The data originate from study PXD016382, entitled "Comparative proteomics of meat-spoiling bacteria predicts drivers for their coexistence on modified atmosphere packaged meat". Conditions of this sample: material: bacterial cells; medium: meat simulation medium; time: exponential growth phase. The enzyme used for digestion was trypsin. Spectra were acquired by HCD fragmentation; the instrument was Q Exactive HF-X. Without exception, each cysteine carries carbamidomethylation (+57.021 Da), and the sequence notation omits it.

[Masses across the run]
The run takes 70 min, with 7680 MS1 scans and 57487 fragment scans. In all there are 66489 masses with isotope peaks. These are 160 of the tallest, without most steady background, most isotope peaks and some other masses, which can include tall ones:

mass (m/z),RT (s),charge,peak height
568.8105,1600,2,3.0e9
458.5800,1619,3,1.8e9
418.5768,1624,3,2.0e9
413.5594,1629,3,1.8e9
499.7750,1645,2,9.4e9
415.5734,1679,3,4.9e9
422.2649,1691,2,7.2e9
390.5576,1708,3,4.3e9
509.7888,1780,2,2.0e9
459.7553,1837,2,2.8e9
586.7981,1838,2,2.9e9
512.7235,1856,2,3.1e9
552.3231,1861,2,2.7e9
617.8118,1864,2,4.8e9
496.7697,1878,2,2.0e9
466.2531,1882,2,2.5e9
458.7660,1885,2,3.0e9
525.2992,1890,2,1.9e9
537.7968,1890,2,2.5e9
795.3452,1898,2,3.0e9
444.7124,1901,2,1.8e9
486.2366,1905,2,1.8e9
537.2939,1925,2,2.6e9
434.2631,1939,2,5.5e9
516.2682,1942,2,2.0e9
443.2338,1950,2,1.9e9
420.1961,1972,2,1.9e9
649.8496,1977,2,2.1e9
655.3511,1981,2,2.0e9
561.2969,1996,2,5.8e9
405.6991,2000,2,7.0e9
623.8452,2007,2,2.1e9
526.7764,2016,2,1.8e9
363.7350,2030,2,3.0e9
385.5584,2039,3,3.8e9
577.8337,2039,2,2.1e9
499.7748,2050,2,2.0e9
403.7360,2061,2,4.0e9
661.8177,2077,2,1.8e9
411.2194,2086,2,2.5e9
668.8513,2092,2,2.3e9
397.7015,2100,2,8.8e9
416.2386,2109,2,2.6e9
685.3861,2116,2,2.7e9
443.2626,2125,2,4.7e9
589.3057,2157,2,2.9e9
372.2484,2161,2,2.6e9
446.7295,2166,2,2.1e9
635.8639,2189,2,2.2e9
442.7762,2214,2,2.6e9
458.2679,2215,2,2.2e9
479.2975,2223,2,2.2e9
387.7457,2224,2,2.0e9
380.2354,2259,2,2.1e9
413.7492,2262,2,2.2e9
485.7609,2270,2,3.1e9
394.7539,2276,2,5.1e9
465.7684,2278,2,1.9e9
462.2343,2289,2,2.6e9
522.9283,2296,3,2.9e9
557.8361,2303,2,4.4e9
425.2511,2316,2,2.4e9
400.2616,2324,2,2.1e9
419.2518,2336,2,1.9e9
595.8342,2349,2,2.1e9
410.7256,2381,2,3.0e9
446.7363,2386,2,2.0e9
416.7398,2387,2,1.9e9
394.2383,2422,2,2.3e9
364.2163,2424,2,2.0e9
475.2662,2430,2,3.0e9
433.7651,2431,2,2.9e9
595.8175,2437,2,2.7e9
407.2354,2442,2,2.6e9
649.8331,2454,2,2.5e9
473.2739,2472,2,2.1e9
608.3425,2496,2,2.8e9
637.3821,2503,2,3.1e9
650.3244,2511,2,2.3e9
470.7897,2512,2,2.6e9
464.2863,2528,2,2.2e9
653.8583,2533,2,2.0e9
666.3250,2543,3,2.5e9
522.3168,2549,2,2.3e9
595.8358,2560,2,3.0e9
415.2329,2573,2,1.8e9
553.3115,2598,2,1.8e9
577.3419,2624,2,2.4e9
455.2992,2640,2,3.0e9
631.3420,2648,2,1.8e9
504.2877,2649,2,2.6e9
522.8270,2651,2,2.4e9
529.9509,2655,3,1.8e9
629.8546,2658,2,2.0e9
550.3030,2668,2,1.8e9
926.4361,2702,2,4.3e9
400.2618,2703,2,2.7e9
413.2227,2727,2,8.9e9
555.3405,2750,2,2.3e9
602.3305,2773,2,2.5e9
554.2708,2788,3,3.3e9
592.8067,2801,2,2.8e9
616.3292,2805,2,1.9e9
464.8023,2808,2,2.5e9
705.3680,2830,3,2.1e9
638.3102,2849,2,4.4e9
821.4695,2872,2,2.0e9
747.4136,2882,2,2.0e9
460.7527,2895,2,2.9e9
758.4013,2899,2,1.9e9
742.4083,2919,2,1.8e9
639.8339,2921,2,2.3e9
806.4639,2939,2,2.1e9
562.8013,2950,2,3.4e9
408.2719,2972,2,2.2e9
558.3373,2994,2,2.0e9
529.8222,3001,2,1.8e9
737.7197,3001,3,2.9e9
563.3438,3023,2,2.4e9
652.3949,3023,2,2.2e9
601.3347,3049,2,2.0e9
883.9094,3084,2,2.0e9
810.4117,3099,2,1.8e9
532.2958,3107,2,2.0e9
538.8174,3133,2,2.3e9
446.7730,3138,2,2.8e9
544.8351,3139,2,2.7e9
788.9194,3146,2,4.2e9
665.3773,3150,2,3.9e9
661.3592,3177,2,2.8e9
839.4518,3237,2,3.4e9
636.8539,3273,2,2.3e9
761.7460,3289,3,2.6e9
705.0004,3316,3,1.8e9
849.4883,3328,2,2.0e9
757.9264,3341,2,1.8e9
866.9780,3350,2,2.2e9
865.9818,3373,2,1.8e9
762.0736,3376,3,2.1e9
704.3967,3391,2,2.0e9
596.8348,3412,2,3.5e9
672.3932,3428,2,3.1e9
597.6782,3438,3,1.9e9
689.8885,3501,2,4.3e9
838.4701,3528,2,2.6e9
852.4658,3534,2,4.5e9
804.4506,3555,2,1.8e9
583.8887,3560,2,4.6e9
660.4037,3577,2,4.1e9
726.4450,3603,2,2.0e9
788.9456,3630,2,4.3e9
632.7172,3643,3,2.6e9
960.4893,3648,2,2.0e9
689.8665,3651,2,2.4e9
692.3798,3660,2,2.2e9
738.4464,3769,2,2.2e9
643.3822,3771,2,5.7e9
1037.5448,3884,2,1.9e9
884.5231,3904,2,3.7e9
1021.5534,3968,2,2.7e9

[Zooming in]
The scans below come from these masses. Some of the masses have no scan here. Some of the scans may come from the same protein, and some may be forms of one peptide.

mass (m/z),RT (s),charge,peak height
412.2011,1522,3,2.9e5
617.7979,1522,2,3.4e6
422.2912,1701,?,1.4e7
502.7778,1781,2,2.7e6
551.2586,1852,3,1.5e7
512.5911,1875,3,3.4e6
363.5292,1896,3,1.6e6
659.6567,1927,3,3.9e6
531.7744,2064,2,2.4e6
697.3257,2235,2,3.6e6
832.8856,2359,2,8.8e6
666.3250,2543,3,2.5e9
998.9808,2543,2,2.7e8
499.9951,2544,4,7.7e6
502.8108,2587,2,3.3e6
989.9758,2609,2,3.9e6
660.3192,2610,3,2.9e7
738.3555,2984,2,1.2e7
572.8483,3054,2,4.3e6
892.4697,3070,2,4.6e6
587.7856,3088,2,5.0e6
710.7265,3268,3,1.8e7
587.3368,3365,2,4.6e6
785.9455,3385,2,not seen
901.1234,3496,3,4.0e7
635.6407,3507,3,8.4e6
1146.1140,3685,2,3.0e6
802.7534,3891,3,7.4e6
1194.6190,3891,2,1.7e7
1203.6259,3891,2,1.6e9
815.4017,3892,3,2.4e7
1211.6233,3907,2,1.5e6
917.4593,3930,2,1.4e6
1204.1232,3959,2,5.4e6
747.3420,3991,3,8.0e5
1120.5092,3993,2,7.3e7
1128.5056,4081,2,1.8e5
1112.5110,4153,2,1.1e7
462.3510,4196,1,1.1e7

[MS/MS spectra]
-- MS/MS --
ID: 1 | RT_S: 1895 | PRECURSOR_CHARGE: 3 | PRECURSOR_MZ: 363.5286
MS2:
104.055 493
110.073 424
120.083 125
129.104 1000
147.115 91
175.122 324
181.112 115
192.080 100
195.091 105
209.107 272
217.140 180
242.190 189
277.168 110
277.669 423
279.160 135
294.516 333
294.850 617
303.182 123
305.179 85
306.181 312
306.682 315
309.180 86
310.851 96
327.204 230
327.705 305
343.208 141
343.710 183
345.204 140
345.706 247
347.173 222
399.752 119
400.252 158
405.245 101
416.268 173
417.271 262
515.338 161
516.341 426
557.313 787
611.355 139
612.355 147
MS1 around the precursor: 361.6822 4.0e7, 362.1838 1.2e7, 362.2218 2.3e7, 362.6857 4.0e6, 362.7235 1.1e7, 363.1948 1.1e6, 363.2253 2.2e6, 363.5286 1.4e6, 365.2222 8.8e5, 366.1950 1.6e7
Top candidate: none found

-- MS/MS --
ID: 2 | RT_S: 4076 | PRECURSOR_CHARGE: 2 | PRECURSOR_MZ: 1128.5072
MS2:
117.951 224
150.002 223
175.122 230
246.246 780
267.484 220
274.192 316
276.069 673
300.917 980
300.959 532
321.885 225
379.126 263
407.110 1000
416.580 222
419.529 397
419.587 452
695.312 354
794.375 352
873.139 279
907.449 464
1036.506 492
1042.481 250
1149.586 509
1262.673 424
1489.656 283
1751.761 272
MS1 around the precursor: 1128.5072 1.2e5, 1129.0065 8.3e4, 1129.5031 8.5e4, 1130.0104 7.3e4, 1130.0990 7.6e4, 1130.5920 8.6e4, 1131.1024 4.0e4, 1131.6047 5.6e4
Top candidate: CDMVDDEELLELVEM(+31.99)EVR
ID confidence: strong
From: Elongation factor Tu (tuf, A0A1D2KGU1)
Assigned peaks:
y1+ 175.122
y2+ 274.192
y5+ 695.312
y6+ 794.375
y7+ 907.449
y8+ 1036.506
y9+ 1149.586
y10+ 1262.673
b2+ 276.069
b3+ 407.110

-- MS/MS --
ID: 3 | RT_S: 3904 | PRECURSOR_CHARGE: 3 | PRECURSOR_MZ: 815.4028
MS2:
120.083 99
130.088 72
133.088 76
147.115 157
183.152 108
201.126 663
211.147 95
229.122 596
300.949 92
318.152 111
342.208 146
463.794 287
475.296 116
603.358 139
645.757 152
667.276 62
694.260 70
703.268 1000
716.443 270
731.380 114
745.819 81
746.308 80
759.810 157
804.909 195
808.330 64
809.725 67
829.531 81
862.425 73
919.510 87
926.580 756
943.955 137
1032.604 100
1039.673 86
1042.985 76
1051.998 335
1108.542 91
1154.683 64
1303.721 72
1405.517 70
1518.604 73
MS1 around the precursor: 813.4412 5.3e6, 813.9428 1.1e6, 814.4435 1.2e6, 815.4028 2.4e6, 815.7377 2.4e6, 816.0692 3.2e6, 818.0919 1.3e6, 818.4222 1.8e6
Top candidate: no reliable match

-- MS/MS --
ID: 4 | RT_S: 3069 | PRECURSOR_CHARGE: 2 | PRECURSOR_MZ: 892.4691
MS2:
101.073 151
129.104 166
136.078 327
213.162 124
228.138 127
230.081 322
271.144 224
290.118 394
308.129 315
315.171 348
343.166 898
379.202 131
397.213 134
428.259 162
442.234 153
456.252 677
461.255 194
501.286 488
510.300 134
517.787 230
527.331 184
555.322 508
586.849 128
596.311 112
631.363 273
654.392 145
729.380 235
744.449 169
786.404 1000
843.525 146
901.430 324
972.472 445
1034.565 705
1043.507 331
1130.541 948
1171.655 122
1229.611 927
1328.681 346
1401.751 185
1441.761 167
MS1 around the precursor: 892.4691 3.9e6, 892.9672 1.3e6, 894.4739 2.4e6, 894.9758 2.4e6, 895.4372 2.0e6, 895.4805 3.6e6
Top candidate: DGGILVVSAADGPMPQTR
ID confidence: very strong
From: Elongation factor Tu (tuf, A0A1D2KGU1)
Assigned peaks:
y4+ 501.286
y6+ 729.380
y7+ 786.404
y8+ 901.430
y9+ 972.472
y10+ 1043.507
y11+ 1130.541
y12+ 1229.611
y13+ 1328.681
y14+ 1441.761
b3+ 230.081
b4+ 343.166
b5+ 456.252
b6+ 555.322
b7+ 654.392
a4+ 315.171
a5+ 428.259
int LV 213.162
int GGI 228.138
immonium Q 101.073

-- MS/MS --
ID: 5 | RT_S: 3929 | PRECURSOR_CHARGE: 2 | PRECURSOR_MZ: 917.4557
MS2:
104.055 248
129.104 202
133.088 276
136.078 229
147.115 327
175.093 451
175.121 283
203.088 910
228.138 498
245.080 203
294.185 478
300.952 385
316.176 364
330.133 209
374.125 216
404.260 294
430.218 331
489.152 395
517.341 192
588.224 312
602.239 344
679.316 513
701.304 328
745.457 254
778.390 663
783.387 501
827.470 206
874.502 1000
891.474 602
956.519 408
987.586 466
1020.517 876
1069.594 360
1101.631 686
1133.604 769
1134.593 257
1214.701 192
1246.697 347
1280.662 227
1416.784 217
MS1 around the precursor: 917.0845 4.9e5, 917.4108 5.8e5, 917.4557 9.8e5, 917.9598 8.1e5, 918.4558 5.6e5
Top candidate: VDDEELLELVEM(+15.99)EVR
ID confidence: moderate
Close rivals: VDDEELIELVEM(+15.99)EVR, very weak
These differ only by I and L, which have the same mass.
From: Elongation factor Tu (tuf, A0A1D2KGU1)
Assigned peaks, assuming the first:
y1+ 175.121
y5+ 679.316
y6+ 778.390
y7+ 891.474
y8+ 1020.517
y9+ 1133.604
y10+ 1246.697
b3+ 330.133
b5+ 588.224
b6+ 701.304
y7-CH4SO+ 827.470
y8-CH4SO+ 956.519
int DEE 374.125
int DDEE 489.152
immonium M 104.055

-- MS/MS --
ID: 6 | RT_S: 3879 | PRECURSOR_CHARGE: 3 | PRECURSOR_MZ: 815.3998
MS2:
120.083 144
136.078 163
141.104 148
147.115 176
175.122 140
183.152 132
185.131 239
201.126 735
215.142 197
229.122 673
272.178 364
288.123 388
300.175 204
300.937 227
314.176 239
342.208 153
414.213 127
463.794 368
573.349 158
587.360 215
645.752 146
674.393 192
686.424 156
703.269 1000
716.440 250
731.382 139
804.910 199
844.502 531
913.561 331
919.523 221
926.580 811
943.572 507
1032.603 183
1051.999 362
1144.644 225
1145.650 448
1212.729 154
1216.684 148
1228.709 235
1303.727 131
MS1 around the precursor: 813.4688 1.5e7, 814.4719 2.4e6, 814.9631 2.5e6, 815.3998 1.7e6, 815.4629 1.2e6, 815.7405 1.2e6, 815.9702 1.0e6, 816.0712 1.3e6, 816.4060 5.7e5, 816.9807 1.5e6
Top candidate: DLLSEYDFPGDDIPIIQGSALK with a calcium ion in place of two protons (+37.947 Da) (unlocalised)
ID confidence: weak
From: Elongation factor Tu (tuf, A0A1D2KGU1), if the peptide is right
Assigned peaks:
y1+ 147.115
y7+ 716.440
y9+ 926.580
y9++ 463.794
y14++ 731.382
y15++ 804.910
y19++ 1051.999
b2+ 229.122
b3+ 342.208
a2+ 201.126
immonium F 120.083
immonium Y 136.078

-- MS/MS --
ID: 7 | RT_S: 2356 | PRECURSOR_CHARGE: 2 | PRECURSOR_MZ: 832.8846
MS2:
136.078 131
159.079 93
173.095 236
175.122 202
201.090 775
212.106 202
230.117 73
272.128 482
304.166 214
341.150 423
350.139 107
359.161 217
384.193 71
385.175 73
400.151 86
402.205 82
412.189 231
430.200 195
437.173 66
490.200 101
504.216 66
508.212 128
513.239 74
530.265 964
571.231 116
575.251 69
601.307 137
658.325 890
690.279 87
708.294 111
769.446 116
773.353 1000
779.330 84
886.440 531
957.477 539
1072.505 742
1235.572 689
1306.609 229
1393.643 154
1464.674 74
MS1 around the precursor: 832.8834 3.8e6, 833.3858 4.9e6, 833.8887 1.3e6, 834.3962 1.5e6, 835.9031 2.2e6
Top candidate: AEASAYDAIDGAPEER
ID confidence: very strong
From: Elongation factor Tu (tuf, A0A1D2KGU1)
Assigned peaks:
y1+ 175.122
y2+ 304.166
y4+ 530.265
y5+ 601.307
y6+ 658.325
y7+ 773.353
y8+ 886.440
y9+ 957.477
y10+ 1072.505
y11+ 1235.572
y12+ 1306.609
y13+ 1393.643
y14+ 1464.674
b2+ 201.090
b3+ 272.128
b4+ 359.161
b5+ 430.200
b7+ 708.294
b8+ 779.330
y4-NH3+ 513.239
b4-H2O+ 341.150
b5-H2O+ 412.189
b6-H2O+ 575.251
b7-H2O+ 690.279
a2+ 173.095
a5+ 402.205
int AS 159.079
int ASA-H2O 212.106
int ASA 230.117
int AYD 350.139
int SAYD 437.173
immonium Y 136.078

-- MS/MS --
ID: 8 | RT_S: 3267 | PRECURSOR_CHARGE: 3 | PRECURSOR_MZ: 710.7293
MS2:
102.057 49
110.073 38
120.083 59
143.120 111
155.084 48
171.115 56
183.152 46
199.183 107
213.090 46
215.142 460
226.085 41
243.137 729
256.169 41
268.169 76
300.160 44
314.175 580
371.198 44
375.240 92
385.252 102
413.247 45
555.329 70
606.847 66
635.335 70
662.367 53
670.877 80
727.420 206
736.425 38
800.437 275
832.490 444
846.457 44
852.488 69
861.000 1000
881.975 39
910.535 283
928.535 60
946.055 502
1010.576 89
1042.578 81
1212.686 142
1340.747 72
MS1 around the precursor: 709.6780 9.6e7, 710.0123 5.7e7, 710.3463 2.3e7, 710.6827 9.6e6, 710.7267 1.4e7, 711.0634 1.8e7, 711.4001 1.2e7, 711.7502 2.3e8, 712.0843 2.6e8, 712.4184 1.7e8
Top candidate: LLPDWNVESAGIVAHGINPK
ID confidence: weak
From: Arsenate reductase (arsC, A0A1D2LTF0), if the peptide is right
Assigned peaks:
y16++ 846.457
a2+ 199.183
immonium H 110.073

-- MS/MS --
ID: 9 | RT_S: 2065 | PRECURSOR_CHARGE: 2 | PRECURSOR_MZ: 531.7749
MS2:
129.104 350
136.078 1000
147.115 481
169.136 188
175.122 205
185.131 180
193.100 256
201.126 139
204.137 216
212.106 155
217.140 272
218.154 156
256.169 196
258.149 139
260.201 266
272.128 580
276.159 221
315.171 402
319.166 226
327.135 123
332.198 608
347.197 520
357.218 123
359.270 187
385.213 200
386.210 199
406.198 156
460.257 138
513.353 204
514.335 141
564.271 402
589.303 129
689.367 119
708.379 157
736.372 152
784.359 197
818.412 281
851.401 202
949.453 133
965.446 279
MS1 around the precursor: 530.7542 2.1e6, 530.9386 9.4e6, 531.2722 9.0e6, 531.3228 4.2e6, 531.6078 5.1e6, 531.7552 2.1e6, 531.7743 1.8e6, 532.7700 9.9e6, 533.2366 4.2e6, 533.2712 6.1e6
Top candidate: IMEQADSLR
ID confidence: strong
From: Serine/threonine protein phosphatase (CNY62_08345, A0A291KH48)
Assigned peaks:
y1+ 175.122
y6+ 689.367
y7+ 818.412
y8+ 949.453
y3-H2O+ 357.218
a2+ 217.140

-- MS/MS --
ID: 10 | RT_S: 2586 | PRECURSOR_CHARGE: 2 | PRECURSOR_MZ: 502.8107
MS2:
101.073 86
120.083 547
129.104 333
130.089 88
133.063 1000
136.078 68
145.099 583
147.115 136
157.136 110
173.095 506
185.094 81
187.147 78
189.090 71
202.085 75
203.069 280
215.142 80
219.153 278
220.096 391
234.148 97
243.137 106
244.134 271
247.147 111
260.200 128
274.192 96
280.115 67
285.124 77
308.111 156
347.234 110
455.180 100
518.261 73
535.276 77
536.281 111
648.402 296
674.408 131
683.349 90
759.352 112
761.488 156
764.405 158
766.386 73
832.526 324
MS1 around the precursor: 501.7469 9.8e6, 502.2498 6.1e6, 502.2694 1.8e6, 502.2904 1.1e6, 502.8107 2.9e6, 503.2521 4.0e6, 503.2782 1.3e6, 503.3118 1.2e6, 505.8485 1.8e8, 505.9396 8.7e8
Top candidate: TAAITTVLSK
ID confidence: very strong
From: Elongation factor Tu (tuf, A0A1D2KGU1)
Assigned peaks:
y1+ 147.115
y2+ 234.148
y3+ 347.234
y6+ 648.402
y7+ 761.488
y8+ 832.526
b2+ 173.095
b3+ 244.134
y1-H2O+ 129.104
y1-NH3+ 130.089
a2+ 145.099

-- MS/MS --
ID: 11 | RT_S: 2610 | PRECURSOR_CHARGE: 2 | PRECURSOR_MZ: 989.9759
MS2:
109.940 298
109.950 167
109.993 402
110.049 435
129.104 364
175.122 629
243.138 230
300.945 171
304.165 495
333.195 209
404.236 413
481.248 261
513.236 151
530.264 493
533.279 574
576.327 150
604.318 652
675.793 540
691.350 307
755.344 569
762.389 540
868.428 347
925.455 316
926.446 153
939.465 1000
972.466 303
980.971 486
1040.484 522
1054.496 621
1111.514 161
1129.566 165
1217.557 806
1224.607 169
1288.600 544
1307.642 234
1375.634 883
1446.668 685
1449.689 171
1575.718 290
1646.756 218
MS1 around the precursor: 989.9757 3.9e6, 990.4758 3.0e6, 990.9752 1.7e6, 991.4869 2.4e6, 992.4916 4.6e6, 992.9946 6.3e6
Relative to scan 7, this peptide measures about 314.18 Da heavier. The peaks in common include scan 7's y1+, y2+ and y4+.
Top candidate: KGFAEASAYDAID(-18.01)GAPEER
ID confidence: strong
From: Elongation factor Tu (tuf, A0A1D2KGU1)
Assigned peaks:
y1+ 175.122
y2+ 304.165
y4+ 530.264
y7+ 755.344
y8+ 868.428
y9+ 939.465
y10+ 1054.496
y11+ 1217.557
y12+ 1288.600
y13+ 1375.634
y14+ 1446.668
y15+ 1575.718
y16+ 1646.756
b3+ 333.195
b4+ 404.236
b5+ 533.279
b6+ 604.318
b7+ 691.350
b8+ 762.389
b9+ 925.455
b10+ 1040.484
b11+ 1111.514
b12+ 1224.607
b15+ 1449.689
y4-NH3+ 513.236
a6+ 576.327
parent-H2O++ 980.971

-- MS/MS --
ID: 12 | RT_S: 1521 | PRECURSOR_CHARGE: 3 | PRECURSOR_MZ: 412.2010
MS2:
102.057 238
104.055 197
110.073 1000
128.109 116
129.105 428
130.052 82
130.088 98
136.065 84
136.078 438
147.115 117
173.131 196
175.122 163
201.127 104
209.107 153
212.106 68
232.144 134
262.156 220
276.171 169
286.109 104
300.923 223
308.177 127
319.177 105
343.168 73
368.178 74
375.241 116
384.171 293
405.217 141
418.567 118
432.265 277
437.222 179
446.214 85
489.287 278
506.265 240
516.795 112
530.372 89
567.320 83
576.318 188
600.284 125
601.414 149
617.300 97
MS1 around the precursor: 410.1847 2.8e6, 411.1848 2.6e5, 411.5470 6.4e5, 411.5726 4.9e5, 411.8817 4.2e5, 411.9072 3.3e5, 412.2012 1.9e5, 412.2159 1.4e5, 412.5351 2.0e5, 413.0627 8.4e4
Top candidate: AHVEYETETR
ID confidence: very strong
From: Elongation factor Tu (tuf, A0A1D2KGU1)
Assigned peaks:
y1+ 175.122
y2+ 276.171
y3+ 405.217
y4+ 506.265
b2+ 209.107
b3+ 308.177
b4+ 437.222
b5+ 600.284
y5-H2O+ 617.300
immonium E 102.057
immonium H 110.073
immonium Y 136.078

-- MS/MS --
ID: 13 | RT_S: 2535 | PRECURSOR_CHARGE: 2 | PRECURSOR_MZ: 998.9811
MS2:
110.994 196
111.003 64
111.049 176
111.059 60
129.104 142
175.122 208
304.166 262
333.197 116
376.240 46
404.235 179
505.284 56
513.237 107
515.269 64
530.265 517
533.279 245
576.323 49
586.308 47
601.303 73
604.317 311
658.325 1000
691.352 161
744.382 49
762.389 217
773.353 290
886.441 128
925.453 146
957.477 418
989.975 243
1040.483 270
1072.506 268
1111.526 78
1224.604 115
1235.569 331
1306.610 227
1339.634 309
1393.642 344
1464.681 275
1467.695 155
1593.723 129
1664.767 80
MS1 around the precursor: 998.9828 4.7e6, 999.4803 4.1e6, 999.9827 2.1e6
Relative to scan 11, this peptide measures about 18.01 Da heavier. Recurring here: that scan's b8+, b9+, b10+, b11+, b12+, y1+, y2+ and y4+. Moved by the same mass: that scan's b15+ to 1467.695, y7+ to 773.353, y8+ to 886.441, y9+ to 957.477, y10+ to 1072.506.
Top candidate: KGFAEASAYDAIDGAPEER
ID confidence: very strong
From: Elongation factor Tu (tuf, A0A1D2KGU1)
Assigned peaks:
y1+ 175.122
y2+ 304.166
y4+ 530.265
y5+ 601.303
y6+ 658.325
y7+ 773.353
y8+ 886.441
y9+ 957.477
y10+ 1072.506
y11+ 1235.569
y12+ 1306.610
y13+ 1393.642
y14+ 1464.681
y15+ 1593.723
y16+ 1664.767
b3+ 333.197
b4+ 404.235
b5+ 533.279
b6+ 604.317
b7+ 691.352
b8+ 762.389
b9+ 925.453
b10+ 1040.483
b11+ 1111.526
b12+ 1224.604
b13+ 1339.634
b15+ 1467.695
y4-NH3+ 513.237
b5-H2O+ 515.269
b6-H2O+ 586.308
b8-H2O+ 744.382
a4+ 376.240
a5+ 505.284
a6+ 576.323
parent-H2O++ 989.975

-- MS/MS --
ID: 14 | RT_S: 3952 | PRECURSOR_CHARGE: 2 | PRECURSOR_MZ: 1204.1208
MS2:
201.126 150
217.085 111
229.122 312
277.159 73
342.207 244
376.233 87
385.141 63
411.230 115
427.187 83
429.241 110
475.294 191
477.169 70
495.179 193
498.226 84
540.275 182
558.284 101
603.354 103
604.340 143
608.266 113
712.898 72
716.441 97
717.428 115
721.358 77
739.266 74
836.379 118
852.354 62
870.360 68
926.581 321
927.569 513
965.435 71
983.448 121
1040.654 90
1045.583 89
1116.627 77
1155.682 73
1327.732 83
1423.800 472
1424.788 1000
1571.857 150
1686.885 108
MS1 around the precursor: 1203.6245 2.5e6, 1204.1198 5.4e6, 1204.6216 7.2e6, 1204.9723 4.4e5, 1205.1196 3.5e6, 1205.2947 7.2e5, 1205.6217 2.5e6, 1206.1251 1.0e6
Top candidate: DLLSEYDFPGDDIPIIQ(+0.98)GSALK
ID confidence: very strong
From: Elongation factor Tu (tuf, A0A1D2KGU1)
Assigned peaks:
y5+ 475.294
y6+ 604.340
y7+ 717.428
y9+ 927.569
y10+ 1040.654
y11+ 1155.682
y13+ 1327.732
y14+ 1424.788
y14++ 712.898
y15+ 1571.857
y16+ 1686.885
b2+ 229.122
b3+ 342.207
b4+ 429.241
b5+ 558.284
b6+ 721.358
b7+ 836.379
b8+ 983.448
b4-H2O+ 411.230
b5-H2O+ 540.275
b8-H2O+ 965.435
a2+ 201.126
int SE 217.085
int PGDD 385.141
int SEYD 495.179
int PGDDI 498.226

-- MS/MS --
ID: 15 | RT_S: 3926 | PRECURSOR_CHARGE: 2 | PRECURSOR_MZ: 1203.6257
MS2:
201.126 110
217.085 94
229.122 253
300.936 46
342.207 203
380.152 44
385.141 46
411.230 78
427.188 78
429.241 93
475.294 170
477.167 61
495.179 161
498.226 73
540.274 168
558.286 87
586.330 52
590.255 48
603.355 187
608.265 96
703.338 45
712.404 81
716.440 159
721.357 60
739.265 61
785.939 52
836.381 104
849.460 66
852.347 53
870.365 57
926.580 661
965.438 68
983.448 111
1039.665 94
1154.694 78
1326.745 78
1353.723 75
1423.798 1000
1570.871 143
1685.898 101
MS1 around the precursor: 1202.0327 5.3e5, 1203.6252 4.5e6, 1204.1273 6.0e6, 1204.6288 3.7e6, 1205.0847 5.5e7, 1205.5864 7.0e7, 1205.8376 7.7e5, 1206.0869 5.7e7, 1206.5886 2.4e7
Relative to scan 14, this peptide measures about 0.99 Da lighter. Recurring here: that scan's b2+, b3+, b4+, b5+, b6+, b7+, b8+ and y5+. Moved by the same mass: that scan's y6+ to 603.355, y7+ to 716.440, y9+ to 926.580, y10+ to 1039.665, y11+ to 1154.694.
Top candidate: DLLSEYDFPGDDIPIIQGSALK
ID confidence: very strong
From: Elongation factor Tu (tuf, A0A1D2KGU1)
Assigned peaks:
y5+ 475.294
y6+ 603.355
y7+ 716.440
y9+ 926.580
y10+ 1039.665
y11+ 1154.694
y13+ 1326.745
y14+ 1423.798
y14++ 712.404
y15+ 1570.871
y15++ 785.939
y16+ 1685.898
b2+ 229.122
b3+ 342.207
b4+ 429.241
b5+ 558.286
b6+ 721.357
b7+ 836.381
b8+ 983.448
y6-NH3+ 586.330
b4-H2O+ 411.230
b5-H2O+ 540.274
b6-H2O+ 703.338
b8-H2O+ 965.438
a2+ 201.126
int SE 217.085
int SEY 380.152
int PGDD 385.141
int SEYD 495.179
int PGDDI 498.226

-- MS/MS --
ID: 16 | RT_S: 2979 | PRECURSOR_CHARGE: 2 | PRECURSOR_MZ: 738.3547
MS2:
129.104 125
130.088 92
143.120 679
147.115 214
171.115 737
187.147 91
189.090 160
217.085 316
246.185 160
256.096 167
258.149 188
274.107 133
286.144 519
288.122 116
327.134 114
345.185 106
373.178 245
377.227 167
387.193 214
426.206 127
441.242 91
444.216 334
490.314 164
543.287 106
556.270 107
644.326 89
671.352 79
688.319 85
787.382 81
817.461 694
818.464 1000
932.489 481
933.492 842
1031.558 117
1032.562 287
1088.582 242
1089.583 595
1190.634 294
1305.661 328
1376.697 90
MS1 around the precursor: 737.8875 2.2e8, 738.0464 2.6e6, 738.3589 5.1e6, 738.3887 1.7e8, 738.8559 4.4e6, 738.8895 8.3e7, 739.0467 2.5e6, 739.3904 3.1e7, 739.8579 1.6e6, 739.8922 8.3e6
Top candidate: TIYFLCTGNACR
ID confidence: weak
From: Arsenate reductase (arsC, A0A1D2LTF0), if the peptide is right
Assigned peaks:
a2+ 187.147

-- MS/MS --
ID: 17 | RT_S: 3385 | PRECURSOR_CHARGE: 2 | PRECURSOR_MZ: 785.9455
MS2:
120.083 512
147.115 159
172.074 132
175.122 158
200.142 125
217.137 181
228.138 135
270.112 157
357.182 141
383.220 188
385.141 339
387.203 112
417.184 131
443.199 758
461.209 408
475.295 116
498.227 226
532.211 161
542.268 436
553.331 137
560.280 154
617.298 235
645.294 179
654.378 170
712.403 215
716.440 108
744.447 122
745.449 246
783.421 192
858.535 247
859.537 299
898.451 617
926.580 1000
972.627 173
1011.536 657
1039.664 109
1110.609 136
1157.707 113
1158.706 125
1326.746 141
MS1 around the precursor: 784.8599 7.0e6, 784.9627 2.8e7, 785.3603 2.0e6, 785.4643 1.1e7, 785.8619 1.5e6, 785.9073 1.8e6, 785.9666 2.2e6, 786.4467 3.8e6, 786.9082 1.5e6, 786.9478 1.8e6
Compared with scan 15, this peptide measures about 835.36 Da lighter. Shared peaks include that scan's y5+, y7+, y9+, y10+, y13+ and y14++.
Top candidate: FPGDDIPIIQGSALK
ID confidence: strong
From: Elongation factor Tu (tuf, A0A1D2KGU1)
Assigned peaks:
y1+ 147.115
y5+ 475.295
y7+ 716.440
y9+ 926.580
y10+ 1039.664
y13+ 1326.746
y14++ 712.403
b4+ 417.184
b5+ 532.211
b6+ 645.294
a2+ 217.137
a6+ 617.298
int PGD 270.112
int PGDD 385.141
int PGDDI 498.227
immonium F 120.083

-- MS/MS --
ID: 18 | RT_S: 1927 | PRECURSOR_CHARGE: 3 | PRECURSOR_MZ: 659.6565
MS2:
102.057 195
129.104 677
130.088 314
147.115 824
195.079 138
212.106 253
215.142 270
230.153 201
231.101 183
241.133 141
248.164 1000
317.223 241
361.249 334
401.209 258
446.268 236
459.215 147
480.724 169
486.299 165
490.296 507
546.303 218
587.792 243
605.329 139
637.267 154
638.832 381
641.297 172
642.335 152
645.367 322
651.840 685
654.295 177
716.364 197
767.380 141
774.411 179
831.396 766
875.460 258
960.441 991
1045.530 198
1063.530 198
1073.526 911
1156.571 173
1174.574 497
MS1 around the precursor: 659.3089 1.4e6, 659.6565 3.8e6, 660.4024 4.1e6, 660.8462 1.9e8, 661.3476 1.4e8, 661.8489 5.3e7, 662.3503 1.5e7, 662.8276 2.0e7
Top candidate: no confident match

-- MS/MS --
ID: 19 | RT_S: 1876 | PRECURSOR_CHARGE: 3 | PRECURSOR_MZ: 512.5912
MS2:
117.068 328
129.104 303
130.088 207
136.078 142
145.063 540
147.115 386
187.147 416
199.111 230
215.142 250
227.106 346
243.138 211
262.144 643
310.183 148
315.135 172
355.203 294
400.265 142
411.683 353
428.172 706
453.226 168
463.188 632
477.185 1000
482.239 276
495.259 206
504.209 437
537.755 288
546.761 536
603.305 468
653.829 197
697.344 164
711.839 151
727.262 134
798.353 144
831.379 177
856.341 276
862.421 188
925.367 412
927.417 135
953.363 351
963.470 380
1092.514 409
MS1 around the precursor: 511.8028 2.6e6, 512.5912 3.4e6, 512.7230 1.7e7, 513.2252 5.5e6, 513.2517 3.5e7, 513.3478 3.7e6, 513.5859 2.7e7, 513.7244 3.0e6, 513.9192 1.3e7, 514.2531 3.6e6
Top candidate: ISTAHVEYETETR
ID confidence: weak
From: Elongation factor Tu (tuf, A0A1D2KGU1), if the peptide is right
Assigned peaks:
y6+ 798.353
y7+ 927.417
y12++ 711.839
b4-H2O+ 355.203
immonium Y 136.078

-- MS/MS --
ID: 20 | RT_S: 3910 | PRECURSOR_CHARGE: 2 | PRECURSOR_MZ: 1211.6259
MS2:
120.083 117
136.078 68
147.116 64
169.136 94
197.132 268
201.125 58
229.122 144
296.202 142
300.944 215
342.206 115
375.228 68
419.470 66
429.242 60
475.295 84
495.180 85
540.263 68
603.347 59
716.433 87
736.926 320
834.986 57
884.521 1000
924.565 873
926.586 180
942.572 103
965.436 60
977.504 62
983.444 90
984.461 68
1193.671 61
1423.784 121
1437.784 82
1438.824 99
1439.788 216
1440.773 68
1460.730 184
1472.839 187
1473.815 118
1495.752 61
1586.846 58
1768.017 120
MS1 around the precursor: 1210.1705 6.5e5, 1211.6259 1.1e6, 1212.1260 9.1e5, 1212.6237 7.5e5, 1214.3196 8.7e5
Top candidate: DLLSEYDFP(+15.99)GDDIPIIQGSALK
ID confidence: very weak
From: Elongation factor Tu (tuf, A0A1D2KGU1), if the peptide is right
Assigned peaks:
y1+ 147.116
y5+ 475.295
y6+ 603.347
y7+ 716.433
y9+ 926.586
y14+ 1439.788
y15+ 1586.846
b2+ 229.122
b3+ 342.206
b4+ 429.242
b8+ 983.444
b5-H2O+ 540.263
b8-H2O+ 965.436
a2+ 201.125
int SEYD 495.180
immonium F 120.083
immonium Y 136.078

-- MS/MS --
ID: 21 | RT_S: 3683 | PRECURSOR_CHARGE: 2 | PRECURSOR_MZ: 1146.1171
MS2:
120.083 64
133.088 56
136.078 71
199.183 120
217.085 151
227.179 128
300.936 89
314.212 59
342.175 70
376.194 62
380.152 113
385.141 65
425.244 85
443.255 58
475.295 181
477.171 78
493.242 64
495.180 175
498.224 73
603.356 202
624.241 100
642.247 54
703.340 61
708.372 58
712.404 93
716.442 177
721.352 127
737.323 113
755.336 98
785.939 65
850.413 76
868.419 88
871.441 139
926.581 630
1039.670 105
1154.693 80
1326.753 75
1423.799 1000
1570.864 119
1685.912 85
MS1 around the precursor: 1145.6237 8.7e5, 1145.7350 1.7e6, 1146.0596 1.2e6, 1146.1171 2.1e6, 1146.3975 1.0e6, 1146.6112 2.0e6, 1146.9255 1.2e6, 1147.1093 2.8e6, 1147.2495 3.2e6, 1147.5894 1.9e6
Against scan 15, this peptide measures about 115.02 Da lighter. Recurring here: scan 15's y10+, y11+, y13+, y14+, y14++, y15+, y15++ and y16+. Shifted by that mass: that scan's b7+ to 721.352 (b6+ here), b8+ to 868.419 (b7+ here).
Top candidate: LLSEYDFPGDDIPIIQGSALK
ID confidence: very strong
From: Elongation factor Tu (tuf, A0A1D2KGU1)
Assigned peaks:
y5+ 475.295
y6+ 603.356
y7+ 716.442
y9+ 926.581
y10+ 1039.670
y11+ 1154.693
y13+ 1326.753
y14+ 1423.799
y14++ 712.404
y15+ 1570.864
y15++ 785.939
y16+ 1685.912
b2+ 227.179
b3+ 314.212
b4+ 443.255
b6+ 721.352
b7+ 868.419
b4-H2O+ 425.244
b6-H2O+ 703.340
b7-H2O+ 850.413
a2+ 199.183
int SE 217.085
int SEY 380.152
int PGDD 385.141
int SEYD 495.180
int PGDDI 498.224
immonium F 120.083
immonium Y 136.078

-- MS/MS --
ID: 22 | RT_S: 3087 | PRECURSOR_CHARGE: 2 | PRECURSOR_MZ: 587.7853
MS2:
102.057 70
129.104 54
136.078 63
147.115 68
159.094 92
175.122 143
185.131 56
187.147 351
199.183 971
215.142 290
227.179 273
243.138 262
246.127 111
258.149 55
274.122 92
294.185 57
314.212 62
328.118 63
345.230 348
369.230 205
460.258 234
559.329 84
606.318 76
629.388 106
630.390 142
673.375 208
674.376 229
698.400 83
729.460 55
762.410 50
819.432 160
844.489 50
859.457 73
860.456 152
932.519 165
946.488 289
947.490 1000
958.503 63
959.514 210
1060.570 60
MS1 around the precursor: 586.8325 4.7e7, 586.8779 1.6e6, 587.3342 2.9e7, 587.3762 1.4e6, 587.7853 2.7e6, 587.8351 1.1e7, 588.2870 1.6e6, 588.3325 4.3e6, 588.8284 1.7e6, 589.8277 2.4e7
Top candidate: ESEMYQLFK
ID confidence: strong
From: Beta-glucoside operon antiterminator (BTBSAS_170015, A0A1D2KEJ8)
Assigned peaks:
y1+ 147.115
y2+ 294.185
y5+ 698.400
b3-H2O+ 328.118
a1+ 102.057
immonium Y 136.078

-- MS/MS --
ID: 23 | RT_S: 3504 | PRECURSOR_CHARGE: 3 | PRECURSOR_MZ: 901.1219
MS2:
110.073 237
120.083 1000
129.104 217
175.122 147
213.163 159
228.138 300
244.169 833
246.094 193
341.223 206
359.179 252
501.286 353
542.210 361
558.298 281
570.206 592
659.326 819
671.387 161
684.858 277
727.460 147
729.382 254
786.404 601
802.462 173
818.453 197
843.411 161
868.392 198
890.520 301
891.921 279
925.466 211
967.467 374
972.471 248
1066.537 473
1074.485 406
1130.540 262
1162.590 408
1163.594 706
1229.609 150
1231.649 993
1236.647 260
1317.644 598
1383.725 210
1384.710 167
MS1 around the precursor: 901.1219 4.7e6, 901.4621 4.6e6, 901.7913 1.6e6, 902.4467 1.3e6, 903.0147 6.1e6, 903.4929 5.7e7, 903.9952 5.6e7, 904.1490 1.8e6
Relative to scan 4, the neutral mass is about 917.42 Da heavier. The peaks in common include scan 4's y4+, y6+, y7+, y9+, y11+ and y12+.
Top candidate: NMITGAAQMDGGILVVSAADGPMPQTR
ID confidence: strong
Close rivals: KYEDQGFVVLGFPCNQFLAQDPK at M+1, very weak
Different peptides fit this precursor.
From: Elongation factor Tu (tuf, A0A1D2KGU1)
Assigned peaks, assuming the first:
y1+ 175.122
y4+ 501.286
y6+ 729.382
y7+ 786.404
y9+ 972.471
y11+ 1130.540
y12+ 1229.609
b2+ 246.094
b3+ 359.179
b7+ 659.326
int GGI 228.138
int GGIL 341.223

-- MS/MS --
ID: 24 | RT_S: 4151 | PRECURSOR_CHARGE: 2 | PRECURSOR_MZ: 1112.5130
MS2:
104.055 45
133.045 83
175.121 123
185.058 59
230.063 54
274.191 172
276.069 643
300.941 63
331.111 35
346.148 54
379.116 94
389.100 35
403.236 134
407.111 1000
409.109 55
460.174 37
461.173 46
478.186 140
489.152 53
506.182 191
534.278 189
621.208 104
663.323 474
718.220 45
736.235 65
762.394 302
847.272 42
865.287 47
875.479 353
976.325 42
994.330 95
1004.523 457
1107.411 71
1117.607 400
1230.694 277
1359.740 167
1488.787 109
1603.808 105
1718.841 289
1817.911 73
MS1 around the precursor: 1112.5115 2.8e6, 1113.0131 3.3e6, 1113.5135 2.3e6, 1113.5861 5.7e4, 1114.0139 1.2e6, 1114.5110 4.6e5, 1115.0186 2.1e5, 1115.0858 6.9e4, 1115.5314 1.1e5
Against scan 2, the neutral mass is about 31.99 Da lighter. Shared peaks include that scan's b2+, b3+, y1+ and y2+. Shifted by that mass: that scan's y5+ to 663.323, y6+ to 762.394, y7+ to 875.479, y8+ to 1004.523, y9+ to 1117.607.
Top candidate: CDMVDDEELLELVEMEVR
ID confidence: very strong
From: Elongation factor Tu (tuf, A0A1D2KGU1)
Assigned peaks:
y1+ 175.121
y2+ 274.191
y3+ 403.236
y4+ 534.278
y5+ 663.323
y6+ 762.394
y7+ 875.479
y8+ 1004.523
y9+ 1117.607
y10+ 1230.694
y11+ 1359.740
y12+ 1488.787
y13+ 1603.808
y14+ 1718.841
y15+ 1817.911
b2+ 276.069
b3+ 407.111
b4+ 506.182
b5+ 621.208
b6+ 736.235
b7+ 865.287
b8+ 994.330
b9+ 1107.411
b3-H2O+ 389.100
b7-H2O+ 847.272
b8-H2O+ 976.325
a1+ 133.045
a3+ 379.116
a4+ 478.186
int DMV 346.148
int DMVD 461.173
int DDEE 489.152
immonium M 104.055

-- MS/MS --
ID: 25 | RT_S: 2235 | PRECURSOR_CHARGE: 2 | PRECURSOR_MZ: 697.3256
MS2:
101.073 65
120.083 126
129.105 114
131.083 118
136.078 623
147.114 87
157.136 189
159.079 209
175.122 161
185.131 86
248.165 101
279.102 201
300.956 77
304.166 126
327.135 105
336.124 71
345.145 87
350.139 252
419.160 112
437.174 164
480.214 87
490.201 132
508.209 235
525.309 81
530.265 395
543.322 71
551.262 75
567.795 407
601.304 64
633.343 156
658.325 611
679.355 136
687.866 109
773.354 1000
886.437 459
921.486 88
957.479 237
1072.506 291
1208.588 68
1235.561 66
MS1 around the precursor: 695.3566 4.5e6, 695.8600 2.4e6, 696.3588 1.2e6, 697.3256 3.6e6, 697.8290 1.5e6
Compared with scan 7, this peptide measures about 271.12 Da lighter. Recurring here: scan 7's y4+, y5+, y6+, y7+, y8+, y9+, y10+ and y11+. Shifted by that mass: scan 7's b5+ to 159.079 (b2+ here), b7+ to 437.174 (b4+ here), b8+ to 508.209 (b5+ here).
Top candidate: SAYDAIDGAPEER
ID confidence: very strong
From: Elongation factor Tu (tuf, A0A1D2KGU1)
Assigned peaks:
y1+ 175.122
y2+ 304.166
y4+ 530.265
y5+ 601.304
y6+ 658.325
y7+ 773.354
y8+ 886.437
y9+ 957.479
y10+ 1072.506
y11+ 1235.561
b2+ 159.079
b4+ 437.174
b5+ 508.209
b4-H2O+ 419.160
b5-H2O+ 490.201
a2+ 131.083
a5+ 480.214
int AI-CO 157.136
int AI 185.131
int YD 279.102
int AYD 350.139
immonium Y 136.078

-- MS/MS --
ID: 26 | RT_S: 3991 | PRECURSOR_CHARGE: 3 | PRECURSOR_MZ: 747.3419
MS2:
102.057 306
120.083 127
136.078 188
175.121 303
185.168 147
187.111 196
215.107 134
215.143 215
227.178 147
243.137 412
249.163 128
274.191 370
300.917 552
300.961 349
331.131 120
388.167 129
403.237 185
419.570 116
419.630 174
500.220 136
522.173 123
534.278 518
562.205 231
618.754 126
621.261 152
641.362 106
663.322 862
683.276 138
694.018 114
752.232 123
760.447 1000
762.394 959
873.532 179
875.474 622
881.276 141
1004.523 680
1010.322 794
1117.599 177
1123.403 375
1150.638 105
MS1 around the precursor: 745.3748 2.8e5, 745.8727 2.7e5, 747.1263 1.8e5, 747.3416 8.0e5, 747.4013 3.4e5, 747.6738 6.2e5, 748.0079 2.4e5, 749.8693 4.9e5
Relative to scan 24, the neutral mass is about 15.99 Da heavier. Recurring here: scan 24's y2+, y3+, y4+, y5+, y6+, y7+, y8+ and y9+. Moved by the same mass: that scan's b4+ to 522.173, b6+ to 752.232, b7+ to 881.276, b8+ to 1010.322, b9+ to 1123.403.
Top candidate: CDM(+15.99)VDDEELLELVEMEVR
ID confidence: very strong
From: Elongation factor Tu (tuf, A0A1D2KGU1)
Assigned peaks:
y1+ 175.121
y2+ 274.191
y3+ 403.237
y4+ 534.278
y5+ 663.322
y6+ 762.394
y7+ 875.474
y8+ 1004.523
y9+ 1117.599
b4+ 522.173
b6+ 752.232
b7+ 881.276
b8+ 1010.322
b9+ 1123.403
int VD-CO 187.111
int VD 215.107
int EL-CO 215.143
int LL 227.178
int EL 243.137
immonium E 102.057

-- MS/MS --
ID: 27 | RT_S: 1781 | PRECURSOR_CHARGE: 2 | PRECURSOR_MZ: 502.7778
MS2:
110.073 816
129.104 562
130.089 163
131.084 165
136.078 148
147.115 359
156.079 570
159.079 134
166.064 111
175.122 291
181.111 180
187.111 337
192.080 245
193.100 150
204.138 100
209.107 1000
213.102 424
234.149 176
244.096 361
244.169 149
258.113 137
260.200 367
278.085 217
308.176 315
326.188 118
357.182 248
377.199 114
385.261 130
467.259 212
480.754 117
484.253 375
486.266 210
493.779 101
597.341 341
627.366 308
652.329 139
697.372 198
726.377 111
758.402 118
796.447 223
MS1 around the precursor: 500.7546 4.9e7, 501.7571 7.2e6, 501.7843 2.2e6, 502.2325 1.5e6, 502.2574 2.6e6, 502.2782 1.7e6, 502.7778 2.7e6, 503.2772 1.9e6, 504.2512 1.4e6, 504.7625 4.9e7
Top candidate: AHVNVGTIGH
ID confidence: very strong
From: Elongation factor Tu (tuf, A0A1D2KGU1)
Assigned peaks:
y1+ 156.079
y2+ 213.102
y3+ 326.188
y5+ 484.253
y7+ 697.372
y8+ 796.447
y9++ 467.259
b2+ 209.107
b3+ 308.176
a2+ 181.111
int GT-CO 131.084
int GT 159.079
immonium H 110.073

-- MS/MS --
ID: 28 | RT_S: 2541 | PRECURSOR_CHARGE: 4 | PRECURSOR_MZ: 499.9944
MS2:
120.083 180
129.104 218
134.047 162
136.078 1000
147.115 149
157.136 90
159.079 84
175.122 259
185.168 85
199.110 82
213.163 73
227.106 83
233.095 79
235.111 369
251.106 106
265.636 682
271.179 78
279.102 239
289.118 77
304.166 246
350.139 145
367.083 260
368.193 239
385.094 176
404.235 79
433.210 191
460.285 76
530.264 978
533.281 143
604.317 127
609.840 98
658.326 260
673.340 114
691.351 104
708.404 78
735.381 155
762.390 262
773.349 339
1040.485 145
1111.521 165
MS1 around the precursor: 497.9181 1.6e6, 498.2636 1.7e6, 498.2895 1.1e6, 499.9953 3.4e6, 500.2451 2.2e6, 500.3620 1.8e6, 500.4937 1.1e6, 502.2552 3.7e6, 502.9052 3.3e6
The same neutral mass as scan 13, in a different charge state and at about the same time. Shared peaks include scan 13's b8+, b10+, b11+, y1+, y2+, y4+, y6+ and y7+.
Top candidate: KGFAEASAYDAIDGAPEER
ID confidence: very strong
From: Elongation factor Tu (tuf, A0A1D2KGU1)
Assigned peaks:
y1+ 175.122
y2+ 304.166
y3+ 433.210
y4+ 530.264
y4++ 265.636
y6+ 658.326
y7+ 773.349
b4+ 404.235
b5+ 533.281
b6+ 604.317
b7+ 691.351
b8+ 762.390
b10+ 1040.485
b11+ 1111.521
b7-H2O+ 673.340
int AS 159.079
int PE-CO 199.110
int PE 227.106
int AY 235.111
int YD-CO 251.106
int YD 279.102
int AYD 350.139
immonium F 120.083
immonium Y 136.078

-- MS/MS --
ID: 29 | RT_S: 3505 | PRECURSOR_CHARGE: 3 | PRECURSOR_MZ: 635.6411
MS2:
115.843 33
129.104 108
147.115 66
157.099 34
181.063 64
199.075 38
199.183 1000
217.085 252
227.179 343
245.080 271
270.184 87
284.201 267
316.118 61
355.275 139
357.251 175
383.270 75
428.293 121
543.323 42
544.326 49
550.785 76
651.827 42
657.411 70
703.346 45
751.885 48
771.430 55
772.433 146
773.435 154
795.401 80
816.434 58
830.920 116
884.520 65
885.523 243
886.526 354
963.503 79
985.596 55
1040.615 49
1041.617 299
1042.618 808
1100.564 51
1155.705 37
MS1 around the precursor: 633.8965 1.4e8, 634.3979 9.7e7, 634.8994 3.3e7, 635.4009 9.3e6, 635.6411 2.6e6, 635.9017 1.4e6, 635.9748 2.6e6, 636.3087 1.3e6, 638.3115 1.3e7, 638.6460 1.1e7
Top candidate: DEASSIAMHFINDEIGR
ID confidence: very strong
From: Beta-glucoside operon antiterminator (BTBSAS_170015, A0A1D2KEJ8)
Assigned peaks:
y6+ 703.346
y7+ 816.434
y8+ 963.503
y9+ 1100.564
y9++ 550.785
y11++ 651.827
y13++ 751.885
y14++ 795.401
y15++ 830.920
b2+ 245.080
b3+ 316.118
a2+ 217.085

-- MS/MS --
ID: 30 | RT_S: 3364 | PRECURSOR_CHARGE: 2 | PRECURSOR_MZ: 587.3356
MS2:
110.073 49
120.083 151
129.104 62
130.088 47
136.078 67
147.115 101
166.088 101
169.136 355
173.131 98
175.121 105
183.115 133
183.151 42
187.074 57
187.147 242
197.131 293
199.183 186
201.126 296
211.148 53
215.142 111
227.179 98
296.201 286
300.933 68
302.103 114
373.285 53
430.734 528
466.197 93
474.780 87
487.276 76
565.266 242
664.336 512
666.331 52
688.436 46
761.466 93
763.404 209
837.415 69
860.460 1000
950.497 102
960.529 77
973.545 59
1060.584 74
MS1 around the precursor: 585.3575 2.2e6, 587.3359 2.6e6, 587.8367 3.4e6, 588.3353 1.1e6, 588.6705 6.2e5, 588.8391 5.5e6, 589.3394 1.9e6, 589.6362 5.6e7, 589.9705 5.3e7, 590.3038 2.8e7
Top candidate: ISLPVVVCMR
ID confidence: very strong
From: Energy-coupling factor transporter transmembrane protein EcfT (BTBSAS_90048, A0A1D2LPL0)
Assigned peaks:
y1+ 175.121
y3+ 466.197
y4+ 565.266
y5+ 664.336
y6+ 763.404
y7+ 860.460
y7++ 430.734
y8+ 973.545
y8++ 487.276
y9+ 1060.584
b2+ 201.126
b2-H2O+ 183.115
b3-H2O+ 296.201
a2+ 173.131
int PV-CO 169.136
int LP-CO 183.151
int PV 197.131
int LP 211.148

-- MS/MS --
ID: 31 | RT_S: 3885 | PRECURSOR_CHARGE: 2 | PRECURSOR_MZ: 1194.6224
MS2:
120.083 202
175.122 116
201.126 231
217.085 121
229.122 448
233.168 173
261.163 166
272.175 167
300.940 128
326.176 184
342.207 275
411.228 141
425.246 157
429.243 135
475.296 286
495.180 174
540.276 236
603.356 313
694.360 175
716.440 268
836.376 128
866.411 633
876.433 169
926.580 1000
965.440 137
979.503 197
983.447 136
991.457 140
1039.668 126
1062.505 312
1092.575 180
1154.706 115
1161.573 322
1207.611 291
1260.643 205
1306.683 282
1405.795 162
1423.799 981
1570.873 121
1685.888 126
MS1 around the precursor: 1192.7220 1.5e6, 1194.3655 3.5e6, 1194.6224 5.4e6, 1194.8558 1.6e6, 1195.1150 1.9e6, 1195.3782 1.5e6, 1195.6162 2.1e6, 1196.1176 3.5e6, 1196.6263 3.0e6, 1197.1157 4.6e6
Relative to scan 15, this peptide measures about 18.01 Da lighter. Shared peaks include scan 15's y5+, y6+, y7+, y9+, y10+, y14+, y15+ and y16+. Shifted by that mass: scan 15's b5+ to 540.276, b8+ to 965.440.
Top candidate: DLLSE(-18.01)YDFPGDDIPIIQGSALK
ID confidence: weak
Close rivals: DLLSEYD(-18.01)FPGDDIPIIQGSALK, very weak; DLLS(-18.01)EYDFPGDDIPIIQGSALK, very weak
The doubt is over which residue is modified.
From: Elongation factor Tu (tuf, A0A1D2KGU1), if the peptide is right
Assigned peaks, assuming the first:
y5+ 475.296
y6+ 603.356
y7+ 716.440
y9+ 926.580
y10+ 1039.668
y14+ 1423.799
y15+ 1570.873
y16+ 1685.888
b2+ 229.122
b3+ 342.207
b4+ 429.243
b5+ 540.276
b8+ 965.440
y14-H2O+ 1405.795
b4-H2O+ 411.228
a2+ 201.126
int DIP 326.176
int LLSE(-18.01) 425.246
immonium F 120.083

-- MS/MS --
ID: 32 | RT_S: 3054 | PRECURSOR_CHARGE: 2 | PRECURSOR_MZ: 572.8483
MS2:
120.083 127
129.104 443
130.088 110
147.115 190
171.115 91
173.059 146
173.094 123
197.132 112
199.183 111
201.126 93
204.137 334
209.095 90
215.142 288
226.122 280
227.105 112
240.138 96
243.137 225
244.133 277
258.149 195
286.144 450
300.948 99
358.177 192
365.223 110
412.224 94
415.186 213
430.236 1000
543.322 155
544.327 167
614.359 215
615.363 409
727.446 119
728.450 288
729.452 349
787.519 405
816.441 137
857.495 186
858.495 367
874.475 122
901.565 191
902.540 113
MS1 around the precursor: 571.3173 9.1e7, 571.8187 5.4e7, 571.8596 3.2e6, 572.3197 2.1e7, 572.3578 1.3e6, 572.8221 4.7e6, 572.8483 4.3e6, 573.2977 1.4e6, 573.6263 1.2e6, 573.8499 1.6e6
Top candidate: DKNPLLVFAK
ID confidence: strong
From: Multidrug export protein MepA (CNY62_03685, A0A1D2LN53)
Assigned peaks:
y1+ 147.115
y3+ 365.223
y7+ 787.519
y8+ 901.565
b2+ 244.133
b3+ 358.177
y1-H2O+ 129.104
y1-NH3+ 130.088
y2-NH3+ 201.126
b2-H2O+ 226.122
b2-NH3+ 227.105
immonium F 120.083
Likely interfering peptide: DGLEIALPEGK, 2+, precursor 571.32. Ions: b2+ 173.059, y2+ 204.137, b3+ 286.144, b4+ 415.186, y4+ 430.236, y5+ 543.322, y6+ 614.359, y7+ 727.446

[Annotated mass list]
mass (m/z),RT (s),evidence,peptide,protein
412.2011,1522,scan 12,AHVEYETETR,tuf
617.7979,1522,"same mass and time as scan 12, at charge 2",AHVEYETETR,tuf
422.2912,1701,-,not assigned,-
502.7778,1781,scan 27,AHVNVGTIGH,tuf
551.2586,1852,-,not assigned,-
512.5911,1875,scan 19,ISTAHVEYETETR (uncertain),"tuf, if the peptide is right"
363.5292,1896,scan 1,not assigned,-
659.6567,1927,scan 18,not assigned,-
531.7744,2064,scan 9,IMEQADSLR,Serine/threonine protein phosphatase (A0A291KH48)
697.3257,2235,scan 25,SAYDAIDGAPEER,tuf
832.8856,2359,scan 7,AEASAYDAIDGAPEER,tuf
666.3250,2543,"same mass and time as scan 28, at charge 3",KGFAEASAYDAIDGAPEER,tuf
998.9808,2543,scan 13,KGFAEASAYDAIDGAPEER,tuf
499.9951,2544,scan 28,KGFAEASAYDAIDGAPEER,tuf
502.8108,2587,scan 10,TAAITTVLSK,tuf
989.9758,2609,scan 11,KGFAEASAYDAID(-18.01)GAPEER,tuf
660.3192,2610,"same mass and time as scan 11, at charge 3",KGFAEASAYDAID(-18.01)GAPEER,tuf
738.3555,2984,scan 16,TIYFLCTGNACR (uncertain),"arsC, if the peptide is right"
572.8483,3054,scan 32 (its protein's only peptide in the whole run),DKNPLLVFAK,Multidrug export protein MepA (A0A1D2LN53) (rests on one peptide)
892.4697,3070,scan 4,DGGILVVSAADGPMPQTR,tuf
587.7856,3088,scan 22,ESEMYQLFK,Beta-glucoside operon antiterminator (A0A1D2KEJ8)
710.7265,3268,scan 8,LLPDWNVESAGIVAHGINPK (uncertain),"arsC, if the peptide is right"
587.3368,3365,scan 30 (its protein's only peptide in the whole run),ISLPVVVCMR,Energy-coupling factor transporter transmembrane protein EcfT (A0A1D2LPL0) (rests on one peptide)
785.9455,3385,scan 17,FPGDDIPIIQGSALK,tuf
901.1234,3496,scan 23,NMITGAAQMDGGILVVSAADGPMPQTR,tuf
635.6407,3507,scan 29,DEASSIAMHFINDEIGR,Beta-glucoside operon antiterminator (A0A1D2KEJ8)
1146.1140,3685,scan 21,LLSEYDFPGDDIPIIQGSALK,tuf
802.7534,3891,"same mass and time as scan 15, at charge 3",DLLSEYDFPGDDIPIIQGSALK,tuf
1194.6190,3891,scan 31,DLLSE(-18.01)YDFPGDDIPIIQGSALK (uncertain),"tuf, if the peptide is right"
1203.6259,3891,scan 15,DLLSEYDFPGDDIPIIQGSALK,tuf
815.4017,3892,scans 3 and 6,DLLSEYDFPGDDIPIIQGSALK with a calcium ion in place of two protons (+37.947 Da); the site is not settled (only a guess),"tuf, if the peptide is right"
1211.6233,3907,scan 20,DLLSEYDFP(+15.99)GDDIPIIQGSALK (only a guess),"tuf, if the peptide is right"
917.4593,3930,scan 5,VDDEELLELVEM(+15.99)EVR (I or L uncertain),tuf
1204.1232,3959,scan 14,DLLSEYDFPGDDIPIIQ(+0.98)GSALK,tuf
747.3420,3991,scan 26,CDM(+15.99)VDDEELLELVEMEVR,tuf
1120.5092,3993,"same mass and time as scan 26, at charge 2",CDM(+15.99)VDDEELLELVEMEVR,tuf
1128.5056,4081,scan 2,CDMVDDEELLELVEM(+31.99)EVR,tuf
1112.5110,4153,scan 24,CDMVDDEELLELVEMEVR,tuf
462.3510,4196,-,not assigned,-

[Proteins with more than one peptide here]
- Scans 2, 4, 5, 7, 10, 11, 12, 13, 14, 15, 17, 21, 23, 24, 25, 26, 27 and 28: 13 peptides of Elongation factor Tu (tuf, A0A1D2KGU1). These scans cover residues 11-20, 29-57, 66-75, 91-117 and 138-177 of its 394 residues. Scans 6, 19, 20 and 31 may belong here too.
- Scans 22 and 29: 2 peptides of Beta-glucoside operon antiterminator (BTBSAS_170015, A0A1D2KEJ8). These scans cover residues 147-163 and 222-230 of its 272 residues.